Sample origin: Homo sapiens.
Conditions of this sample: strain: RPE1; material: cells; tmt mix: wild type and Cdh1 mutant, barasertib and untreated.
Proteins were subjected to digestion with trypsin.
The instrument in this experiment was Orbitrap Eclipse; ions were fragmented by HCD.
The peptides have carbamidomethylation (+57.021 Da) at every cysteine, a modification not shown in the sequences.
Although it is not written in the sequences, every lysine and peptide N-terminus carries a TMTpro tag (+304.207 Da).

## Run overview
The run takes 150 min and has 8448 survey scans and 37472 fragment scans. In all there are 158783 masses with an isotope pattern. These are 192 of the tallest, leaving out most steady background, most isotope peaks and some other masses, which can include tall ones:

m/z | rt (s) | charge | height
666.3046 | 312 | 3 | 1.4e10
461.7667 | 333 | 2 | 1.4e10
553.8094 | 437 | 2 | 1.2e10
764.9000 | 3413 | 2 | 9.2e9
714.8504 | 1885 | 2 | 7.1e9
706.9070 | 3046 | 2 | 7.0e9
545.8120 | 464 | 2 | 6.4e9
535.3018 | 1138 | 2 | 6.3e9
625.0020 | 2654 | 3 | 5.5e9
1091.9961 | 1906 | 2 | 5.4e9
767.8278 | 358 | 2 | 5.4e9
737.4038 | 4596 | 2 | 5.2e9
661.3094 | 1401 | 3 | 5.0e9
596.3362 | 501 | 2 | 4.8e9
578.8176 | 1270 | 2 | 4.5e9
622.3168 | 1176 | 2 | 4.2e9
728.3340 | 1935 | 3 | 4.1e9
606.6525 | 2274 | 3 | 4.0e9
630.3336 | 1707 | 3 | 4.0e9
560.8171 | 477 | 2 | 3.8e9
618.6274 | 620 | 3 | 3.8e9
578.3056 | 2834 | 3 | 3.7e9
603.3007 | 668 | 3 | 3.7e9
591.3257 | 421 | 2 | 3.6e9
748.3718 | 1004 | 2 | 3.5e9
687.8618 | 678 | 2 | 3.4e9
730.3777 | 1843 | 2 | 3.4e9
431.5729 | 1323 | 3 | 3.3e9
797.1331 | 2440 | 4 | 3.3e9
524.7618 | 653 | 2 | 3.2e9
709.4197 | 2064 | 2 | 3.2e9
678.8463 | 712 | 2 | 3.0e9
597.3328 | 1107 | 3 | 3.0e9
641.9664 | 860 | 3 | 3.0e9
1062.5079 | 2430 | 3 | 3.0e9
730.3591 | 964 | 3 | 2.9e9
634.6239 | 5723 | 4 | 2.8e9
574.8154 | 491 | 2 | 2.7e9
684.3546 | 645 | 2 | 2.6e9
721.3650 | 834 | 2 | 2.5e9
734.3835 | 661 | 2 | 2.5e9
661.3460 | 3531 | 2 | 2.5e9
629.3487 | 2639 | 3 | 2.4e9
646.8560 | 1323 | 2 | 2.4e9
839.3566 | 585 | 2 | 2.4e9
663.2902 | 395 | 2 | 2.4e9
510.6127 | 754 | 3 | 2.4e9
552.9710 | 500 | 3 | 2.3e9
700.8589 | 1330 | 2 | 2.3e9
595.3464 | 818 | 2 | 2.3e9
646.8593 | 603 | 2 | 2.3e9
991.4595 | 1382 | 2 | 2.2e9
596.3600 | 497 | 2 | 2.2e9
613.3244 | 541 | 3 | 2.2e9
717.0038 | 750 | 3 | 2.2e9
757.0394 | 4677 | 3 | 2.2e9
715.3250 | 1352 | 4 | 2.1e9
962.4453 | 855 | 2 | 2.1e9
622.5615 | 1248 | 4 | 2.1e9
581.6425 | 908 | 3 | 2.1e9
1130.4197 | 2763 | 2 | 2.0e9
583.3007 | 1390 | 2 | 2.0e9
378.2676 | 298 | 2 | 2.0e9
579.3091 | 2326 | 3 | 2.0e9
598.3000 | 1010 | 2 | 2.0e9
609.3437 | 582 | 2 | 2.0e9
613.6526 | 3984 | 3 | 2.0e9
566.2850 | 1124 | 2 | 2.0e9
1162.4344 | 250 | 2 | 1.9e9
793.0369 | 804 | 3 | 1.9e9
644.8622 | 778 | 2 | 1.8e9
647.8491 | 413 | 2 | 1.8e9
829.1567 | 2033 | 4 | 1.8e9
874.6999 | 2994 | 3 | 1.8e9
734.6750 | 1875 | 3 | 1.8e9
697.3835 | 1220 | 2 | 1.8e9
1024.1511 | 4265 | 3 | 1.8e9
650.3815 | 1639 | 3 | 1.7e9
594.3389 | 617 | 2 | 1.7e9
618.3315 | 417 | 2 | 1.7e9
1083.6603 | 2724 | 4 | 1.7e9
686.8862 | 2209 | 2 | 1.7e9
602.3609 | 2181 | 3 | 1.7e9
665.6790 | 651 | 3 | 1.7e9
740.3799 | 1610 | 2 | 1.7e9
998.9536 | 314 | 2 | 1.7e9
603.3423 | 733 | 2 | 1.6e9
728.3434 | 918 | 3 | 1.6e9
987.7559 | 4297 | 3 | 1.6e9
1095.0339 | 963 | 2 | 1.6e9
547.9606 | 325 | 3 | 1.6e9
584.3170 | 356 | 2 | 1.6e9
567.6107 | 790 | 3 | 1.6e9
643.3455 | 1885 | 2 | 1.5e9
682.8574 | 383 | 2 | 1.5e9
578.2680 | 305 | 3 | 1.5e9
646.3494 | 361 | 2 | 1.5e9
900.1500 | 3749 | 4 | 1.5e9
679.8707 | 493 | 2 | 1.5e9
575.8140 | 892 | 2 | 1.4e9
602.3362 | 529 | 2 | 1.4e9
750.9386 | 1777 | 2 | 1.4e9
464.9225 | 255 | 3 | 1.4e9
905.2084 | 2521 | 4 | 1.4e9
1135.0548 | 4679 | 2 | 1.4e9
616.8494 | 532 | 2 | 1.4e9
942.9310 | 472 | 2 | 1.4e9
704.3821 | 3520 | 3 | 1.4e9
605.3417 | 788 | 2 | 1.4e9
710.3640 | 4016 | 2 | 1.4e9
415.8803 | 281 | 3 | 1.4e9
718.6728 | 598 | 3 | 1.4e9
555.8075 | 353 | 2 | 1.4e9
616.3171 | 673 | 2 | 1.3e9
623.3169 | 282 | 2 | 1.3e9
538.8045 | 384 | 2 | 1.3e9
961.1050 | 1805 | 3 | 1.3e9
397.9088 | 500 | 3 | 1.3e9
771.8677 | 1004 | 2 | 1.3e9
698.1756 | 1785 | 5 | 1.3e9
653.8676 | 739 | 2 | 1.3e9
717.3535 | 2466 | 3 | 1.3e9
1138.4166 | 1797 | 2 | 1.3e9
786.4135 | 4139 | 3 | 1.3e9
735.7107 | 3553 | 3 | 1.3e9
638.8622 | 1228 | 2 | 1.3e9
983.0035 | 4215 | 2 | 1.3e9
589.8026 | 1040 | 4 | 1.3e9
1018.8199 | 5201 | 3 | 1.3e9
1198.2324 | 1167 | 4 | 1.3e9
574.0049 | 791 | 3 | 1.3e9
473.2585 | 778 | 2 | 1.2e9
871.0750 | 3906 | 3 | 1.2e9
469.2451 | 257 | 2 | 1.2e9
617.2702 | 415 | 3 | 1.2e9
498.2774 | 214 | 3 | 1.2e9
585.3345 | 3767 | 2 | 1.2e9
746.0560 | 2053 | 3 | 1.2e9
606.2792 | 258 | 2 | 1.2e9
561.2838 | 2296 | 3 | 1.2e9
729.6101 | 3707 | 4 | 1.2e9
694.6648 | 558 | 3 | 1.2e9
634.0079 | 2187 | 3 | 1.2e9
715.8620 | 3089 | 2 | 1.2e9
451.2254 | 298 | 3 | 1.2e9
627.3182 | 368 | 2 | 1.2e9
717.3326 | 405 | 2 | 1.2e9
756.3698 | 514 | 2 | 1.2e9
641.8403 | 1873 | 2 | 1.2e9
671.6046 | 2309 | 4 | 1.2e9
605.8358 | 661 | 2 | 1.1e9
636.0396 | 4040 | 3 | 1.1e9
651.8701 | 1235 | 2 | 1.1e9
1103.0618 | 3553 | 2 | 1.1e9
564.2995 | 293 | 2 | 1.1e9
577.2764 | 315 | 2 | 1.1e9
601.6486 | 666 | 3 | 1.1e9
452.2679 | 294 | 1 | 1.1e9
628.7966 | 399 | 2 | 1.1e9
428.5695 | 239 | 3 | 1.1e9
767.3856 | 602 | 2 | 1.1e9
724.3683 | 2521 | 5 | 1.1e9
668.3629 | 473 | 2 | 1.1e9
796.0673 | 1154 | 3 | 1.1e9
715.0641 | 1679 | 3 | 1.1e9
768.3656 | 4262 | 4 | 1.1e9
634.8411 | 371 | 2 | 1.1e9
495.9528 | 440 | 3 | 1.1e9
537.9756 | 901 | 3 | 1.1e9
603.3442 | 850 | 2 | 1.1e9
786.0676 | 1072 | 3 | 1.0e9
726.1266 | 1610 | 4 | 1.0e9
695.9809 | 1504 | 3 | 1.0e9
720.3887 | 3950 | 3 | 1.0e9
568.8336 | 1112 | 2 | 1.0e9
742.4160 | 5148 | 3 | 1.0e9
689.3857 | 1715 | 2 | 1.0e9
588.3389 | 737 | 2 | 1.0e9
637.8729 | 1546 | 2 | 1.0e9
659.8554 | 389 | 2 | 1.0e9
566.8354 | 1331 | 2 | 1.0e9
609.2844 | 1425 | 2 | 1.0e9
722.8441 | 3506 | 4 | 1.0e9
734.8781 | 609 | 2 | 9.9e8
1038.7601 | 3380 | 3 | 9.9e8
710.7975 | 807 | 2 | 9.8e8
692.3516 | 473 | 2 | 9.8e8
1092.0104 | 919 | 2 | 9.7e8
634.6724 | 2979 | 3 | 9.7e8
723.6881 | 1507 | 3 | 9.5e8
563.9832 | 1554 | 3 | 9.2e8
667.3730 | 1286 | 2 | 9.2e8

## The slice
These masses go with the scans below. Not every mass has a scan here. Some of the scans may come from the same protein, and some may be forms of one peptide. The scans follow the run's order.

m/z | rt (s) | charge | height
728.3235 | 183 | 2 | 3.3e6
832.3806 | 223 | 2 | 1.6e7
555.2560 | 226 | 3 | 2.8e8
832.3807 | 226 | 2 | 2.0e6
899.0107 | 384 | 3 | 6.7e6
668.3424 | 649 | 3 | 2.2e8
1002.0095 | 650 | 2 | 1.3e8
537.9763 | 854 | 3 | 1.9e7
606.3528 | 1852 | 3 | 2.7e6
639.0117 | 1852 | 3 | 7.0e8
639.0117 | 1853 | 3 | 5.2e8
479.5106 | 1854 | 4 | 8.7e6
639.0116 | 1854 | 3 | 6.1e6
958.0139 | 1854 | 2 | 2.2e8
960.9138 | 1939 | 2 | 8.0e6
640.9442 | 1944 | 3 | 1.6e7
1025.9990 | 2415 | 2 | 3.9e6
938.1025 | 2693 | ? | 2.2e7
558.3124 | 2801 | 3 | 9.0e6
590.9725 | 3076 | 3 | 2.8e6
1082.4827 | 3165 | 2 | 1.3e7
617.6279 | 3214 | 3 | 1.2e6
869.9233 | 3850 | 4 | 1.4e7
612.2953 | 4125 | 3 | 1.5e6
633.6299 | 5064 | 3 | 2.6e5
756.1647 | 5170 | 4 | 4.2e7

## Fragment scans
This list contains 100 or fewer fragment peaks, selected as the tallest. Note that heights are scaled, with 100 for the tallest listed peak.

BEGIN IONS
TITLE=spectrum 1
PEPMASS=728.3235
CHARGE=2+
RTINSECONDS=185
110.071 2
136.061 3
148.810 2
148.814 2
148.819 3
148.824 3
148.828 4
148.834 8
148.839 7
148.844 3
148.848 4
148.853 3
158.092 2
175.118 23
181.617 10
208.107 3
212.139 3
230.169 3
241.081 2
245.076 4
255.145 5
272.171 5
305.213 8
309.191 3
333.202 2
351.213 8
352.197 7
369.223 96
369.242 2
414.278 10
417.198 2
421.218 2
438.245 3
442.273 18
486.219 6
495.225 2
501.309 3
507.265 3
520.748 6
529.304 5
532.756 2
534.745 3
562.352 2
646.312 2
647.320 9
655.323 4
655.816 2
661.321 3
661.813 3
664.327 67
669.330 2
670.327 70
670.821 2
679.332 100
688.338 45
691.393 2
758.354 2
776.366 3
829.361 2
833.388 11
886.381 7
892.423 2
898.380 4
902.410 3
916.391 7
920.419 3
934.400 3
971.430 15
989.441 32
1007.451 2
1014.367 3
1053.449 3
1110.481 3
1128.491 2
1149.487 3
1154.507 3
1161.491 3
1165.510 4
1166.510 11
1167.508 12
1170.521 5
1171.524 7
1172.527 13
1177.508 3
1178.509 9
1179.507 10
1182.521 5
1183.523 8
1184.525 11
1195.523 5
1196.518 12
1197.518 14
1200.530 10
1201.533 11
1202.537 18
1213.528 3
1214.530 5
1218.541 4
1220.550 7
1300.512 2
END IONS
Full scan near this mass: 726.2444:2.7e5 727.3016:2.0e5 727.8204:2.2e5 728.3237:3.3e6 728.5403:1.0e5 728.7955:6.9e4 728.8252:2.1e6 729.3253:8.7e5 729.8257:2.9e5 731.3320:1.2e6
Peptide: HSCSGSS[Phospho]PPR (very high)
Peak labels:
679.332 parent-98^2+
369.223 y3
989.441 b7-98
175.118 y1
442.273 b1
833.388 b5
414.278 a1
351.213 y3-18
305.213 cleaved tag
352.197 y3-17
916.391 y9-98
272.171 y2
255.145 y2-17
529.304 b2
438.245 y4-98
776.366 b4
1014.367 y9
902.410 b6-18
501.309 a2
920.419 b6
669.330 y7-98
158.092 y1-17
829.361 y8-98
495.225 b7-98^2+
110.071 immonium H
892.423 a6
417.198 b5^2+
758.354 b4-18

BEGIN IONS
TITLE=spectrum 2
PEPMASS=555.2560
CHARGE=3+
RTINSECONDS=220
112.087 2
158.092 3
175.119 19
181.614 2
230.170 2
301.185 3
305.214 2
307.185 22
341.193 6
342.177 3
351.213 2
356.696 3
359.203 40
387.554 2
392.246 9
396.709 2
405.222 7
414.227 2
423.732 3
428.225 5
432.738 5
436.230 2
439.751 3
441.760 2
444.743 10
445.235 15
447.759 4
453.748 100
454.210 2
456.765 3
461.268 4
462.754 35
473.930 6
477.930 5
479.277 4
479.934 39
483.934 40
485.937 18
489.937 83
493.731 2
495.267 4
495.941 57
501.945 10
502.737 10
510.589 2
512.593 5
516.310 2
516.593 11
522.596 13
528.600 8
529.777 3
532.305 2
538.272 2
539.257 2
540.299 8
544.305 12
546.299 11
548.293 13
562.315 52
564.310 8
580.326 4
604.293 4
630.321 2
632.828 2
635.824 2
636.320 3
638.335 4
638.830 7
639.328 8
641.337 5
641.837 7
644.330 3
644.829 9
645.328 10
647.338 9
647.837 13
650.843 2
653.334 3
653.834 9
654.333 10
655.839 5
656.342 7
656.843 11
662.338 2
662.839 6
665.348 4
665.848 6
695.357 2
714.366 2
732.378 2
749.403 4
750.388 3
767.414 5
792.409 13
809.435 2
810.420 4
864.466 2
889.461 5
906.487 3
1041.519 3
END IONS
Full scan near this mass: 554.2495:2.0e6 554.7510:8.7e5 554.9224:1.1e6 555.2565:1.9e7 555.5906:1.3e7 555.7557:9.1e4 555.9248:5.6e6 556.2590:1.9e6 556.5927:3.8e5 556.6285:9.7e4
Peptide: SST[Phospho]PPRQS[Phospho]PSR (very high)
Peak labels:
453.748 y8-98^2+
562.315 b3-98
359.203 y3
175.119 y1
522.596 parent-98^3+
502.737 y8^2+
392.246 b1
405.222 y7-98^2+
341.193 y3-18
428.225 y4-98
604.293 b8-98^2+
479.277 b2
461.268 b2-18
342.177 y3-17
906.487 y8-98
158.092 y1-17
356.696 y6-98^2+
456.765 b6-98^2+
112.087 immonium R-17
351.213 internal-PPR
809.435 y7-98
305.214 cleaved tag
493.731 y8-18^2+
454.210 y7^2+

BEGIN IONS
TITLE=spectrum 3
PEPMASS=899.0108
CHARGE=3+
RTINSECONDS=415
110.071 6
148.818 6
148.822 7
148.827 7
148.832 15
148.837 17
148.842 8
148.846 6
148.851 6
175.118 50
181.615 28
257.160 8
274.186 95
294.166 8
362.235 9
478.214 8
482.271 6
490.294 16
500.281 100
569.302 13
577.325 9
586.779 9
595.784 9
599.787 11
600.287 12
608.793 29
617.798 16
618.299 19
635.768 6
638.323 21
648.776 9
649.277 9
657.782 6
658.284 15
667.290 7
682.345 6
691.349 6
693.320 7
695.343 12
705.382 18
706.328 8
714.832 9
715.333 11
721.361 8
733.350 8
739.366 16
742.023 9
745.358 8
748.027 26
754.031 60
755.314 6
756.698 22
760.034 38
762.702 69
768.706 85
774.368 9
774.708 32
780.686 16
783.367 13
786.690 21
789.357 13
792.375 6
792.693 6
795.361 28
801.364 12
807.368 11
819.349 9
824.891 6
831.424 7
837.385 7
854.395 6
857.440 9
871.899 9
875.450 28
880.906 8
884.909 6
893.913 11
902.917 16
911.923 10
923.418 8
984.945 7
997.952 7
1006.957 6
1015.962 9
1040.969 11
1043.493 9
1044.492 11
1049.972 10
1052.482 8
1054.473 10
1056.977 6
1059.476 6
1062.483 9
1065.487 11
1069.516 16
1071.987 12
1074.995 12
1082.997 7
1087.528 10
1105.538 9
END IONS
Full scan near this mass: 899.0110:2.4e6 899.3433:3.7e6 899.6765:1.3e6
Peptide: GQSQTSPDHRS[Phospho]DT[Phospho]S[Phospho]S[Phospho]PEVR (low); alternatively GQSQTS[Phospho]PDHRS[Phospho]DTS[Phospho]S[Phospho]PEVR (very low); alternatively GQSQT[Phospho]SPDHRS[Phospho]DTS[Phospho]S[Phospho]PEVR (very low); alternatively GQSQTS[Phospho]PDHRSDT[Phospho]S[Phospho]S[Phospho]PEVR (very low)
Localization is not certain.
Peak labels (top candidate):
500.281 y4
274.186 y2
175.118 y1
875.450 b6-18
705.382 b4
490.294 b2
569.302 y5-98
1087.528 b8-18
362.235 b1
577.325 b3
1105.538 b8
257.160 y2-17
482.271 y4-18
110.071 immonium H

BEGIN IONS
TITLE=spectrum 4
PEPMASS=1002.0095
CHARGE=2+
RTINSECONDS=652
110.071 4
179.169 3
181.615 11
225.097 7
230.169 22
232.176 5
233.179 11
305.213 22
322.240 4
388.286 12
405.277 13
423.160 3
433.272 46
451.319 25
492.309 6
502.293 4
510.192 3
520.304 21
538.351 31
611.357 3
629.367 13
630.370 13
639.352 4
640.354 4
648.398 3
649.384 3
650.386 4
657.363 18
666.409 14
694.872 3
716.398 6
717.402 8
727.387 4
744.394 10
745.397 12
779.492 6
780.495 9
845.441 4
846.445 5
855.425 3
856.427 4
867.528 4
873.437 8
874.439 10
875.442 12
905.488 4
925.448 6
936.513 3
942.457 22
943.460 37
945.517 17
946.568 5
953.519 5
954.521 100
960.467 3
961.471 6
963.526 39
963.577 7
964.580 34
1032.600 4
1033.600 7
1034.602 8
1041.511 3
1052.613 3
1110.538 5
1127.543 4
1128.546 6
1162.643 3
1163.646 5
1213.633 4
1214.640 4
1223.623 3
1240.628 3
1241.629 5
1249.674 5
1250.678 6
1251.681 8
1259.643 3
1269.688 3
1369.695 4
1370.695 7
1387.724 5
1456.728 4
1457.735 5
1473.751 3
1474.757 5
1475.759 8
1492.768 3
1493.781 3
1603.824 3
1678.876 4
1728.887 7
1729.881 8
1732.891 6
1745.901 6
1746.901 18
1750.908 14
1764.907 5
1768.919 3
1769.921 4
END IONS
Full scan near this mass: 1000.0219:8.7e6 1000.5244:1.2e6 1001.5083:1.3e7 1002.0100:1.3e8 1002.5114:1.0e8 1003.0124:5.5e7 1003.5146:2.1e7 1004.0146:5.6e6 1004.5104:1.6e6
Peptide: QSHSES[Phospho]PSLQSK (high)
Peak labels:
433.272 b1
538.351 y2
451.319 y1
305.213 cleaved tag
942.457 b6-98
520.304 b2
657.363 b3
666.409 y3
405.277 a1
629.367 a3
744.394 b4
873.437 b5
963.577 y6
779.492 y4
716.398 a4
492.309 a2
845.441 a5
1032.600 y7-98
502.293 b2-18
110.071 immonium H
639.352 b3-18
649.384 y3-17
855.425 b5-18
648.398 y3-18

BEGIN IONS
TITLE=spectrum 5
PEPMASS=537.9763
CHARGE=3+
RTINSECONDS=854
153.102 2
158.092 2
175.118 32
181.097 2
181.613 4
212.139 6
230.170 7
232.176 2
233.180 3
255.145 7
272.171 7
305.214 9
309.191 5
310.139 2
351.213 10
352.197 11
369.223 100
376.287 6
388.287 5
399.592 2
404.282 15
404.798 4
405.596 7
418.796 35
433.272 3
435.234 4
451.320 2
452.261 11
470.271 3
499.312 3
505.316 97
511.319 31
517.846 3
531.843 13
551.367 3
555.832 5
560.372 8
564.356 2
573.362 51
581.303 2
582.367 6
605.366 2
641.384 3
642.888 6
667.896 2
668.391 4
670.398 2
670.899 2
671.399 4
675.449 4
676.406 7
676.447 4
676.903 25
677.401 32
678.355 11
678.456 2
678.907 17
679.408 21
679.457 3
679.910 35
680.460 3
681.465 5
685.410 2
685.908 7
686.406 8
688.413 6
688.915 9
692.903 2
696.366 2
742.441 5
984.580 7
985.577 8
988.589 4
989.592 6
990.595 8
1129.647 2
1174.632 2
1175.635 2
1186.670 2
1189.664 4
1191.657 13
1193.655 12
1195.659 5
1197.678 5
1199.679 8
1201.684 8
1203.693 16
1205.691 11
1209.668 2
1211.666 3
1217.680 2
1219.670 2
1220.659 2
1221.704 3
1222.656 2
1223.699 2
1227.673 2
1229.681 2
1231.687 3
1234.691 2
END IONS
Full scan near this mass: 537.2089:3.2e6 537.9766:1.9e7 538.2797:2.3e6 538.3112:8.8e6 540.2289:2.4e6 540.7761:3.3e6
Peptide: VKPET[Phospho]PPR (very high)
Peak labels:
369.223 y3
505.316 parent-98^3+
573.362 b5-98^2+
418.796 b2^2+
175.118 y1
404.282 b1
531.843 b4^2+
678.355 y6-98
352.197 y3-17
452.261 y4-98
351.213 y3-18
305.214 cleaved tag
272.171 y2
255.145 y2-17
376.287 a1
555.832 y7-98^2+
158.092 y1-17
581.303 y5-98

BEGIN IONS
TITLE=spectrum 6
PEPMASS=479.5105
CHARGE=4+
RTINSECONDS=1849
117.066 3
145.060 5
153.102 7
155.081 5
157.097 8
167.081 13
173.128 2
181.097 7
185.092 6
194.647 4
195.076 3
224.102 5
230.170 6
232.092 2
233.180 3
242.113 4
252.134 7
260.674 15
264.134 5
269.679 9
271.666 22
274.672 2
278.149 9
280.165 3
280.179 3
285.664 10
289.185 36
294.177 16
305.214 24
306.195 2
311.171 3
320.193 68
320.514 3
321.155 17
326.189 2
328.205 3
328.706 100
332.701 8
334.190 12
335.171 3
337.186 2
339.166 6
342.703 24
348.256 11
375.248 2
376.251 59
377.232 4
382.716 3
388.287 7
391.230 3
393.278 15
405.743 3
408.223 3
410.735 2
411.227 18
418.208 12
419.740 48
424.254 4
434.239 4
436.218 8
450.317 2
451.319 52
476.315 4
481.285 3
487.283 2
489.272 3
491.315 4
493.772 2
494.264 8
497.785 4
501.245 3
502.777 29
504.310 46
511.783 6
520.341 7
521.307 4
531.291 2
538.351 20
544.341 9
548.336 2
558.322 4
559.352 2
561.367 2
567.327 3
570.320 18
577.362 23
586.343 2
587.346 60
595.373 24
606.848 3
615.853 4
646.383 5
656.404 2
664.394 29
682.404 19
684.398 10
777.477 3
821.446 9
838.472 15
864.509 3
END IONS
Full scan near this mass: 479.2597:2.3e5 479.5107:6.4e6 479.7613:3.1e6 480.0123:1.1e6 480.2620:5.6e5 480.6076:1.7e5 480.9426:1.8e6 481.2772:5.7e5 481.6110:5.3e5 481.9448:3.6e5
Peptide: AQT[Phospho]PPGPSLSGSK (very high)
Peak labels:
587.346 b3-98
376.251 b1
451.319 y1
504.310 b2
289.185 y3-18^2+
664.394 y4-18
595.373 y3
305.214 cleaved tag
577.362 y3-18
538.351 y2
682.404 y4
260.674 y2-18^2+
838.472 b6-98
167.081 internal-PS-18
348.256 a1
684.398 b4-98
269.679 y2^2+
436.218 internal-PPGPS
332.701 y4-18^2+
157.097 internal-PS-28
252.134 internal-PPG
520.341 y2-18
185.092 internal-PS
339.166 internal-PGPS
145.060 internal-SG
224.102 internal-GPS-18
155.081 internal-PG
558.322 y9-18^2+
615.853 y10^2+
242.113 internal-GPS
476.315 a2
777.477 y5-18
864.509 y6-18
606.848 y10-18^2+
481.285 y7-18^2+
117.066 internal-SG-28
567.327 y9^2+
487.283 b2-17
232.092 internal-SGS

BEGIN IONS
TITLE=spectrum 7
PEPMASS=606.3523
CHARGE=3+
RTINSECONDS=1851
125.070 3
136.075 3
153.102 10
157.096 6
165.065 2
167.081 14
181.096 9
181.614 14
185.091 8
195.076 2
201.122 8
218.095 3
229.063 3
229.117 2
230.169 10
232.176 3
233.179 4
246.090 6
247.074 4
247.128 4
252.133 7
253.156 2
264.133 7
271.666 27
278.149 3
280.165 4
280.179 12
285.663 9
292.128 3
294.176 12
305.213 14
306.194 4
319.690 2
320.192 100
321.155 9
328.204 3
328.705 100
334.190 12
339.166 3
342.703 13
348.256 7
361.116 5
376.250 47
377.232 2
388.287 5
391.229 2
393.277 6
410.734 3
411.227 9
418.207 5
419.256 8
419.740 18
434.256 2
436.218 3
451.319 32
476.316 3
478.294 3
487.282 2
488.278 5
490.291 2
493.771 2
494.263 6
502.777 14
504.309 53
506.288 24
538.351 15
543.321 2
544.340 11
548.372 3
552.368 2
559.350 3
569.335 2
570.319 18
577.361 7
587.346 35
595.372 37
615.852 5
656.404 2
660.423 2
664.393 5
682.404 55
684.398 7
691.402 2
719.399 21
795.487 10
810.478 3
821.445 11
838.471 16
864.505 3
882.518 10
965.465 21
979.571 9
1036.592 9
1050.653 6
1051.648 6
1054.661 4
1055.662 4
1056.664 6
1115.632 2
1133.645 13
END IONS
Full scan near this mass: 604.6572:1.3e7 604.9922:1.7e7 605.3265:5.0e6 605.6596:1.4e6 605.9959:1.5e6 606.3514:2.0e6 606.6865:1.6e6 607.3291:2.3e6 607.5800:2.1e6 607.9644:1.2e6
Compared with scan 6, the neutral mass is about 97.98 Da lighter. Recurring here: scan 6's b1, b2, y1, y2, y3, y4 and y10^2+.
Peptide: AQT[Dehydrated]PPGPSLSGSK (high)
Peak labels:
682.404 y4
504.309 b2
376.250 b1
595.372 y3
587.346 b3
451.319 y1
570.319 b3-17
838.471 b6
538.351 y2
305.213 cleaved tag
1133.645 y9
821.445 b6-17
795.487 y5
882.518 y6
979.571 y7
1036.592 y8
577.361 y3-18
252.133 internal-PPG
684.398 b4
348.256 a1
664.393 y4-18
615.852 y10^2+
278.149 internal-T[Dehydrated]PP
559.350 a3
864.505 y6-18
810.478 a6
339.166 internal-PGPS
476.316 a2
436.218 internal-PPGPS
1115.632 y9-18
487.282 b2-17
656.404 a4
569.335 b3-18
490.291 y7^2+

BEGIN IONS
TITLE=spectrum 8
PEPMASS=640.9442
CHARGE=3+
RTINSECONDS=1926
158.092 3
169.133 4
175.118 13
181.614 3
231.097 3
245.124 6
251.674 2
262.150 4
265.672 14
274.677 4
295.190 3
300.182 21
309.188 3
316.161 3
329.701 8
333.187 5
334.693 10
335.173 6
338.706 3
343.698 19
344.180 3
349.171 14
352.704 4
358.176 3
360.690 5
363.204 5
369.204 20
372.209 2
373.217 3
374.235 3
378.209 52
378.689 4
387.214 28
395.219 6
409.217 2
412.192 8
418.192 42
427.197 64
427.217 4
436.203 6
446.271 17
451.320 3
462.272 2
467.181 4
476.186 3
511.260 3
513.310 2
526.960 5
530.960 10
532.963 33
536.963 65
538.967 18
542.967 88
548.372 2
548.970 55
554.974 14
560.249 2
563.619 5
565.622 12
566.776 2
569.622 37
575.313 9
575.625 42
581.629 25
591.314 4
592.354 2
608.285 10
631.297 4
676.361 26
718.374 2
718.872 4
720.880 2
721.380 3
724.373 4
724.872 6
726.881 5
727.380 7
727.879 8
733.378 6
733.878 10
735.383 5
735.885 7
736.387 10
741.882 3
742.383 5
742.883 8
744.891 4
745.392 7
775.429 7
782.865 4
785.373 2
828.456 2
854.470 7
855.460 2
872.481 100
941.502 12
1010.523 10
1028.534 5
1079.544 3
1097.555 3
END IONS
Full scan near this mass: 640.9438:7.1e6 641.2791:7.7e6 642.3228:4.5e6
Peptide: S[Phospho]RS[Phospho]SS[Phospho]PVTELASR (high); alternatively S[Phospho]RSS[Phospho]S[Phospho]PVTELASR (very low)
Localization is not certain.
Peak labels (top candidate):
872.481 y8
676.361 y6
446.271 y4
349.171 b3-98^2+
265.672 b2-98^2+
175.118 y1
941.502 y9-98
608.285 parent-98^3+
575.313 y5
854.470 y8-18
775.429 y7
245.124 y2-17
333.187 y3
1028.534 y10-98
427.217 internal-PVTE
262.150 y2
316.161 y3-17
158.092 y1-17
476.186 b5-98^2+
344.180 internal-TEL
855.460 y8-17

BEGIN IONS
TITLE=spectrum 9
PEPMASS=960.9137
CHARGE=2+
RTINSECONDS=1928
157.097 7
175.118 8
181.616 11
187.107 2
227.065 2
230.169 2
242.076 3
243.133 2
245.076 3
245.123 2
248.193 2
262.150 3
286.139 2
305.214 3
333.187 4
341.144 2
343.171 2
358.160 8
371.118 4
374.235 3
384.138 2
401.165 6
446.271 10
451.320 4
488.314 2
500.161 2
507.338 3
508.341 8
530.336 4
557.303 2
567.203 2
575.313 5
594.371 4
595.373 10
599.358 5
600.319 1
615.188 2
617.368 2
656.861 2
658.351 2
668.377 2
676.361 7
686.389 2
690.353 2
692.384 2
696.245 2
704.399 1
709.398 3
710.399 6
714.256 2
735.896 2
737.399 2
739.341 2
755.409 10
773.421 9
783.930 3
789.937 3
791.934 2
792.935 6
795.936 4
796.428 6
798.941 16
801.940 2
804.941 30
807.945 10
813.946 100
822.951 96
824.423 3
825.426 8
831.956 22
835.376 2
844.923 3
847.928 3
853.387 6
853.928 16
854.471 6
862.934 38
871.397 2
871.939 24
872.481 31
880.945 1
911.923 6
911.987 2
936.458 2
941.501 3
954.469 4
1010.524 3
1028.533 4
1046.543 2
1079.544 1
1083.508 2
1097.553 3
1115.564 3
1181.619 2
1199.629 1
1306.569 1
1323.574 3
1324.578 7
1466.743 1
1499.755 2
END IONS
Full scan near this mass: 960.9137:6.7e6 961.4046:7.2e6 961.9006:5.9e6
Peptide: S[Phospho]RSS[Phospho]S[Phospho]PVTELASR (low); alternatively S[Phospho]RS[Phospho]SS[Phospho]PVTELASR (very low)
Localization is not certain.
Peak labels (top candidate):
872.481 y8
446.271 y4
175.118 y1
676.361 y6
854.471 y8-18
911.923 parent-98^2+
575.313 y5
333.187 y3
530.336 b2-98
262.150 y2
305.214 cleaved tag
941.501 y9-98
245.123 y2-17
617.368 b3-98
658.351 y6-18
557.303 y5-18
600.319 a2

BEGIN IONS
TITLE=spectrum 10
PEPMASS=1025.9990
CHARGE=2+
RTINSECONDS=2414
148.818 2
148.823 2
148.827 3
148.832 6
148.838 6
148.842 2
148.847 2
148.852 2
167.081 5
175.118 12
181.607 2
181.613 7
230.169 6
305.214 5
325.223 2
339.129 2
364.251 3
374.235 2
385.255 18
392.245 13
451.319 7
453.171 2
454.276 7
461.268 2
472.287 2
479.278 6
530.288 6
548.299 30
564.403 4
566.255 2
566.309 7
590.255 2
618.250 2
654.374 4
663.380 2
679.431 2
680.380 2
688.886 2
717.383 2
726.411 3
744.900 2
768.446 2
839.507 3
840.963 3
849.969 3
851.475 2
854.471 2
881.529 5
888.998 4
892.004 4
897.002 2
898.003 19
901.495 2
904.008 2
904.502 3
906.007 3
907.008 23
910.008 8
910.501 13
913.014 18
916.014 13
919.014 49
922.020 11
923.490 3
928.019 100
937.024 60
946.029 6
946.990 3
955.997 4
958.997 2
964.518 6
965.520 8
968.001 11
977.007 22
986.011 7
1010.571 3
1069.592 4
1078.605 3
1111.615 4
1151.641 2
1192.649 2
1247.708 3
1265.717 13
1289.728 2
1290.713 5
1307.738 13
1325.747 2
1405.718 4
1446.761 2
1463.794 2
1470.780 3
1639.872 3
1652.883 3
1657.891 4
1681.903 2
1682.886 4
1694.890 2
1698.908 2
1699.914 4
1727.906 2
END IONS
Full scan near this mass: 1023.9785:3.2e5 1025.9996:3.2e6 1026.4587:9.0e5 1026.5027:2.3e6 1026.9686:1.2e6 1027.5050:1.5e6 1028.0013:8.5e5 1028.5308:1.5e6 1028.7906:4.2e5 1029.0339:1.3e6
Peptide: SSS[Phospho]PVTELASRS[Phospho]PIR (moderate); alternatively SSS[Phospho]PVTELAS[Phospho]RSPIR (very low)
Localization is not certain.
Peak labels (top candidate):
548.299 b3-98
977.007 parent-98^2+
385.255 y3
1307.738 y12-98
392.245 b1
175.118 y1
454.276 y4-98
479.278 b2
305.214 cleaved tag
881.529 y8-98
1405.718 y12
654.374 y12-98^2+
1111.615 y10-98
364.251 a1
1010.571 y9-98
768.446 y7-98
461.268 b2-18

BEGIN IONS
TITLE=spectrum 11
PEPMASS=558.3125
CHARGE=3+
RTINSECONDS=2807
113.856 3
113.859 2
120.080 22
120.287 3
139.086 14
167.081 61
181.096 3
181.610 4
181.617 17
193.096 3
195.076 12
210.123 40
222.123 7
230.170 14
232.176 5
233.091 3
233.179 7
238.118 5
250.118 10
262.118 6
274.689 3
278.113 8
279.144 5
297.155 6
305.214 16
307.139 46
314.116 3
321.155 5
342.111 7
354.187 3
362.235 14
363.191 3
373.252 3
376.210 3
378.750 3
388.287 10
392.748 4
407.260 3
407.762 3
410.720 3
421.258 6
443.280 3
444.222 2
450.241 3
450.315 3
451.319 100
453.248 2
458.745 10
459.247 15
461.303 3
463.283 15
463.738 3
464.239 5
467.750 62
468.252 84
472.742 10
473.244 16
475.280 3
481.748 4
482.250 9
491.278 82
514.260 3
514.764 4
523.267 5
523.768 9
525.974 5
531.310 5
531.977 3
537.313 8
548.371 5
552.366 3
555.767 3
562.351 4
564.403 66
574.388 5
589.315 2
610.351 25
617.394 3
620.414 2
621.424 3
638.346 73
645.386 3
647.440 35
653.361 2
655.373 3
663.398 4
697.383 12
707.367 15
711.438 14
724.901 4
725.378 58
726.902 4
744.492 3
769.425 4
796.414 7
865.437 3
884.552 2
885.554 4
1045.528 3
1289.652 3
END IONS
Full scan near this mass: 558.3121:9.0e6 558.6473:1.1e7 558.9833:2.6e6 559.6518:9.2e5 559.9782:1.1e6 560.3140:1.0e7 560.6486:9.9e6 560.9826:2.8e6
Peptide: no confident match

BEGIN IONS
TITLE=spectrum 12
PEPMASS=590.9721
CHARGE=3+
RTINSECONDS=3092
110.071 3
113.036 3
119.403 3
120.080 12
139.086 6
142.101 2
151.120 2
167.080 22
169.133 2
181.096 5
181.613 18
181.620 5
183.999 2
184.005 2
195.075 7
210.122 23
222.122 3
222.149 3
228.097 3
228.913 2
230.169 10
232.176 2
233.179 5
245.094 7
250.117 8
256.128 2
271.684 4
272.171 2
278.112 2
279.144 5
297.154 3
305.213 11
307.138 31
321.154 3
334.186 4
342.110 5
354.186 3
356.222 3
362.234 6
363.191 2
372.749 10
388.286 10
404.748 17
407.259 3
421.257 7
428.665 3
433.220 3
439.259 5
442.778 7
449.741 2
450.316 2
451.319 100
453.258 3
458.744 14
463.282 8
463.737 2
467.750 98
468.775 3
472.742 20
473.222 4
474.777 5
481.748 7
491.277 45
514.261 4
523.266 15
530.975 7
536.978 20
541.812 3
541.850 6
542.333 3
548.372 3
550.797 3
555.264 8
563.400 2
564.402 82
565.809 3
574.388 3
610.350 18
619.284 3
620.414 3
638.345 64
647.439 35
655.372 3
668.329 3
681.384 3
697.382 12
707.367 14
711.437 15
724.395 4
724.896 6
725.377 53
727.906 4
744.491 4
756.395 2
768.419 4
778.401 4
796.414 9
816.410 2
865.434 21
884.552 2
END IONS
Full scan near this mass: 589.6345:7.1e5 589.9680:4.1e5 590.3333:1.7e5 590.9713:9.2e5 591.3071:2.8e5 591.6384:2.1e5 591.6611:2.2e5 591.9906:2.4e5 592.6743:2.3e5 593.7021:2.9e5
Peptide: GEFSAS[Phospho]PM[Oxidation]LK (very high)
Peak labels:
451.319 y1
564.402 y2
638.345 b3
725.377 b4
491.277 b2
647.439 y3-64
865.434 b6-98
610.350 a3
404.748 y4^2+
711.437 y3
707.367 b4-18
697.382 a4
120.080 immonium F
305.213 cleaved tag
372.749 y4-64^2+
796.414 b5
463.282 a2
245.094 internal-PM[Oxidation]
362.234 b1
474.777 y6-98^2+
439.259 y5-98^2+
768.419 a5
744.491 y4-64
778.401 b5-18
356.222 y3^2+

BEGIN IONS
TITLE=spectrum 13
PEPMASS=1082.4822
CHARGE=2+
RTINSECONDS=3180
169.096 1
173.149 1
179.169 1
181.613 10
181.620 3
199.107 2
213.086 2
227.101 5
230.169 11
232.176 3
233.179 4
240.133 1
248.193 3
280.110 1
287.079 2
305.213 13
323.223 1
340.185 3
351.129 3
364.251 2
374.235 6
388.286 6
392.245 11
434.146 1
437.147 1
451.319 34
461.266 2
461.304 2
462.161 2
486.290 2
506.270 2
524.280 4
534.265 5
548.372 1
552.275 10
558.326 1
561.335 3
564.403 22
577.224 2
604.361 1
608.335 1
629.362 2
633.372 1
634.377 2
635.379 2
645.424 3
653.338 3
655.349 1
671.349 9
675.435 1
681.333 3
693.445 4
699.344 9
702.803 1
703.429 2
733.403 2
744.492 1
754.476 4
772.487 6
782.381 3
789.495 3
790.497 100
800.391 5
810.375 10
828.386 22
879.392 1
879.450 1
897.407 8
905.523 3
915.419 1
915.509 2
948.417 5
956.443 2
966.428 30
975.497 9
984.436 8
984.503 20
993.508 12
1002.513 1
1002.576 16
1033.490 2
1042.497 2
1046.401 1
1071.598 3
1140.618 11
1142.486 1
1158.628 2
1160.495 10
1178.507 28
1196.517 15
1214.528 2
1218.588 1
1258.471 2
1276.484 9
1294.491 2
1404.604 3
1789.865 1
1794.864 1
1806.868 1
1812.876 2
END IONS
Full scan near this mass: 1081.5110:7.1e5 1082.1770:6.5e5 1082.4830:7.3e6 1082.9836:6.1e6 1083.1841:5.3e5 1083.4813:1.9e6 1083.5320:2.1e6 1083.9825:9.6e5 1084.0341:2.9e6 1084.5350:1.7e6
Peptide: SCFES[Phospho]S[Phospho]PDPELK (very high)
Peak labels:
790.497 y4
451.319 y1
828.386 b4
564.403 y2
1002.576 y6
305.213 cleaved tag
392.245 b1
552.275 b2
810.375 b4-18
699.344 b3
1276.484 b8-98
671.349 a3
897.407 b5-98
772.487 y4-18
800.391 a4
227.101 internal-PE
534.265 b2-18
524.280 a2
693.445 y3
681.333 b3-18
1071.598 y7-98
905.523 y5
340.185 internal-PEL
1033.490 parent-98^2+
364.251 a1
199.107 internal-PE-28
213.086 internal-PD
437.147 internal-CFE
675.435 y3-18

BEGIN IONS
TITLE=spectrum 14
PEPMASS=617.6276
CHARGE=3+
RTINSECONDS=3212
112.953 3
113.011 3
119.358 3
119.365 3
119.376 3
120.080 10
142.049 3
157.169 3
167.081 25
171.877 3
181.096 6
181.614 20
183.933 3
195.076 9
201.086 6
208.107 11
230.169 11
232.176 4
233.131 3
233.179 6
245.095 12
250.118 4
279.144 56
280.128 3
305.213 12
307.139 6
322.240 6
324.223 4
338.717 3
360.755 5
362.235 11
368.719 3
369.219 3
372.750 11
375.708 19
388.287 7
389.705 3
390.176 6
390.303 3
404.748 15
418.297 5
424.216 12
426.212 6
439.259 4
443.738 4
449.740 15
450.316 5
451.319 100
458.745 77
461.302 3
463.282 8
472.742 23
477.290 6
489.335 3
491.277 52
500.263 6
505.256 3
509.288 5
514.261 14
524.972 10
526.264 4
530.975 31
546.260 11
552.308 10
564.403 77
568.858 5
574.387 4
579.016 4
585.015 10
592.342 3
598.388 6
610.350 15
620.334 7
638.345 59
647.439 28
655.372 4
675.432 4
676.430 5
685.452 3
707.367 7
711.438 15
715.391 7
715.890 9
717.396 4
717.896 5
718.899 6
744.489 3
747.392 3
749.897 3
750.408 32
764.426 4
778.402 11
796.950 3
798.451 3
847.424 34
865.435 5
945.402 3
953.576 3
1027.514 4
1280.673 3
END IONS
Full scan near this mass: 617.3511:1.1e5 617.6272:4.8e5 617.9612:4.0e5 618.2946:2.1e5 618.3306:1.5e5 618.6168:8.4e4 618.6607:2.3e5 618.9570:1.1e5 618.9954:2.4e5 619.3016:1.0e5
Compared with scan 12, the neutral mass is about 79.97 Da heavier. Shared peaks include scan 12's b1, b2, b3, y1, y2, y3 and y4^2+.
Peptide: GEFS[Phospho]AS[Phospho]PM[Oxidation]LK (very high)
Peak labels:
451.319 y1
564.403 y2
638.345 b3
491.277 b2
647.439 y3-64
404.748 y4^2+
610.350 a3
711.438 y3
305.213 cleaved tag
362.235 b1
778.402 b5-98
372.750 y4-64^2+
120.080 immonium F
463.282 a2
707.367 b4-98
620.334 b3-18
439.259 y5-98^2+
744.489 y4-64
945.402 b6-98

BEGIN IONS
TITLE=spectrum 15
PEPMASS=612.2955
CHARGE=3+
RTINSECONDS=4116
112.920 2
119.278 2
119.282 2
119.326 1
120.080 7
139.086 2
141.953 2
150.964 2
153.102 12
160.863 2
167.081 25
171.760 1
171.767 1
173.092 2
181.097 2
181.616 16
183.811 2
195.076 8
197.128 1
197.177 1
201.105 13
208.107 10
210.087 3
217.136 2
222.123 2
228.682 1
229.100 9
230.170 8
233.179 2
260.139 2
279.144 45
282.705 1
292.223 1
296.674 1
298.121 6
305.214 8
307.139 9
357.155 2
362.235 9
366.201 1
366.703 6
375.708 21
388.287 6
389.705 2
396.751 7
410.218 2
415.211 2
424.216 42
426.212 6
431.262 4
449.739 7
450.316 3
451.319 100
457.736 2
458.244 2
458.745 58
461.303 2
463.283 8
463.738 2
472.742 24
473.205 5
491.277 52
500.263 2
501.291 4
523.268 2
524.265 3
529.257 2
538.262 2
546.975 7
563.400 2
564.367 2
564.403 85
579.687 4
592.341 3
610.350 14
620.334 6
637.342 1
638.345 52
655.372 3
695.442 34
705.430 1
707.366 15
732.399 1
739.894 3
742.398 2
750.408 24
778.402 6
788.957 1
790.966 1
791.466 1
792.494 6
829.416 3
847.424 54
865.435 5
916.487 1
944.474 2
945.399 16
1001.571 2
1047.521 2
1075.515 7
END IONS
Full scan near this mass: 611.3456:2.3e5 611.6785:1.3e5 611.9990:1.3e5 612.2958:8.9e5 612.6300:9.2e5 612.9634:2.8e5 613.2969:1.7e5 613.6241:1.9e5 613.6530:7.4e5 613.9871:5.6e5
Compared with scan 14, the neutral mass is about 16.00 Da lighter. Recurring here: that scan's b1, b2, b3, y1 and y2. Moved by the same mass, divided by the ion's charge: that scan's y3 to 695.442, y4^2+ to 396.751.
Peptide: GEFS[Phospho]AS[Phospho]PMLK (very high)
Peak labels:
451.319 y1
564.403 y2
491.277 b2
638.345 b3
695.442 y3
945.399 b6-98
707.366 b4-98
610.350 a3
201.105 internal-PM-28
229.100 internal-PM
362.235 b1
463.283 a2
305.214 cleaved tag
120.080 immonium F
396.751 y4^2+
778.402 b5-98
792.494 y4
620.334 b3-18
431.262 y5-98^2+
282.705 y2^2+

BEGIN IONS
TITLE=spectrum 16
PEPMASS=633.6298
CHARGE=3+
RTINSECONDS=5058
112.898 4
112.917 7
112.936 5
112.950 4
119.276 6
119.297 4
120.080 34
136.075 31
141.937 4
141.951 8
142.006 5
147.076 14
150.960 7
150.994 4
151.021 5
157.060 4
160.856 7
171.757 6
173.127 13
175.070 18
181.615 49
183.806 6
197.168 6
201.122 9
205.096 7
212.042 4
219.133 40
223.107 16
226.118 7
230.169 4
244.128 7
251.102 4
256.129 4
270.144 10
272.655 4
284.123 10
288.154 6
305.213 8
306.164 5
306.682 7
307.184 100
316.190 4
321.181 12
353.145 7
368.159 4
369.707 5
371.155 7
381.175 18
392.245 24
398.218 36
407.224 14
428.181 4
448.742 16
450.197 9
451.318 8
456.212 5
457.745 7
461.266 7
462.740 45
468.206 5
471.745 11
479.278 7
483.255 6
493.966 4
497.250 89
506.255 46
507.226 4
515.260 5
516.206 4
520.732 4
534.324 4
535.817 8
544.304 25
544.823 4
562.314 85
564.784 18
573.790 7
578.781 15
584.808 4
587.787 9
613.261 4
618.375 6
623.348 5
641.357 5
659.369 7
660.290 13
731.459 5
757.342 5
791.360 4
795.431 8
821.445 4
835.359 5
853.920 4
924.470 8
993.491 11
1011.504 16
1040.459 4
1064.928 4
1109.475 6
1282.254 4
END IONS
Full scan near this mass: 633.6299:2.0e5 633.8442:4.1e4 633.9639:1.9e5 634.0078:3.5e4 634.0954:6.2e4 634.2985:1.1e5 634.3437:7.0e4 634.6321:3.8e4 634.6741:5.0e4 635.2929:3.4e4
Peptide: SST[Phospho]PPGESYFGVSSL (high)
Peak labels:
562.314 b3-98
219.133 y2
120.080 immonium F
136.075 immonium Y
392.245 b1
381.175 internal-PPGE
660.290 b3
284.123 internal-PGE
201.122 y2-18
305.213 cleaved tag
461.266 b2-18
479.278 b2
371.155 internal-PGES
244.128 internal-GVS
226.118 internal-GVS-18
659.369 b4-98
288.154 y3-18
1109.475 b8-18
468.206 internal-PPGES
306.164 y3
757.342 b4
1040.459 b7
368.159 internal-YFG

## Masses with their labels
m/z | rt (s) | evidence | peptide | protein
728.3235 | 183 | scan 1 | HSCSGSS[Phospho]PPR | SRRM2
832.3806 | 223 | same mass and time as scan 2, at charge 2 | SST[Phospho]PPRQS[Phospho]PSR | SRRM2
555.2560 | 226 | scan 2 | SST[Phospho]PPRQS[Phospho]PSR | SRRM2
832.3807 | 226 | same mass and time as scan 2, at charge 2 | SST[Phospho]PPRQS[Phospho]PSR | SRRM2
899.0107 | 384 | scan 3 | GQSQTSPDHRS[Phospho]DT[Phospho]S[Phospho]S[Phospho]PEVR (site uncertain) | SRRM2
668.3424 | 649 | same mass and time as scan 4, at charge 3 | QSHSES[Phospho]PSLQSK | SRRM2
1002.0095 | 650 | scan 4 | QSHSES[Phospho]PSLQSK | SRRM2
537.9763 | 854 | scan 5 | VKPET[Phospho]PPR | SRRM2
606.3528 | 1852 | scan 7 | AQT[Dehydrated]PPGPSLSGSK | SRRM2
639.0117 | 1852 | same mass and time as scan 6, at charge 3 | AQT[Phospho]PPGPSLSGSK | SRRM2
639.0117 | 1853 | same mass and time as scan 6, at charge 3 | AQT[Phospho]PPGPSLSGSK | SRRM2
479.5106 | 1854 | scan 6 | AQT[Phospho]PPGPSLSGSK | SRRM2
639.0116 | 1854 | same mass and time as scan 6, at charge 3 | AQT[Phospho]PPGPSLSGSK | SRRM2
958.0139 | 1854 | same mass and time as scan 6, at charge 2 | AQT[Phospho]PPGPSLSGSK | SRRM2
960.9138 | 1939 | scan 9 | S[Phospho]RSS[Phospho]S[Phospho]PVTELASR (only a guess) | SRRM2, if the peptide is right
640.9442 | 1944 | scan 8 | S[Phospho]RS[Phospho]SS[Phospho]PVTELASR (site uncertain) | SRRM2
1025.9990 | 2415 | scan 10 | SSS[Phospho]PVTELASRS[Phospho]PIR (site uncertain) | SRRM2
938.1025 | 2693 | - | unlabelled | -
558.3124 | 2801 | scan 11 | unlabelled | -
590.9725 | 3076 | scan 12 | GEFSAS[Phospho]PM[Oxidation]LK | SRRM2
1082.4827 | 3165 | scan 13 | SCFES[Phospho]S[Phospho]PDPELK | SRRM2
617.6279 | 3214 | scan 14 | GEFS[Phospho]AS[Phospho]PM[Oxidation]LK | SRRM2
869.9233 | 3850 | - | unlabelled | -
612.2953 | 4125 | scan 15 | GEFS[Phospho]AS[Phospho]PMLK | SRRM2
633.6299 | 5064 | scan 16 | SST[Phospho]PPGESYFGVSSL | SRRM2
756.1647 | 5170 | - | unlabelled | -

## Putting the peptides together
- Scans 1, 2, 3, 4, 5, 6, 7, 8, 10, 12, 13, 14, 15 and 16: 11 peptides of Serine/arginine repetitive matrix protein 2 (SRRM2, Q9UQ35). These scans cover residues 871-882, 889-898, 901-911, 979-986, 1001-1013, 1041-1055, 1059-1089, 1099-1115 and 1119-1128 of its 2752 residues. Scan 9 may belong here too.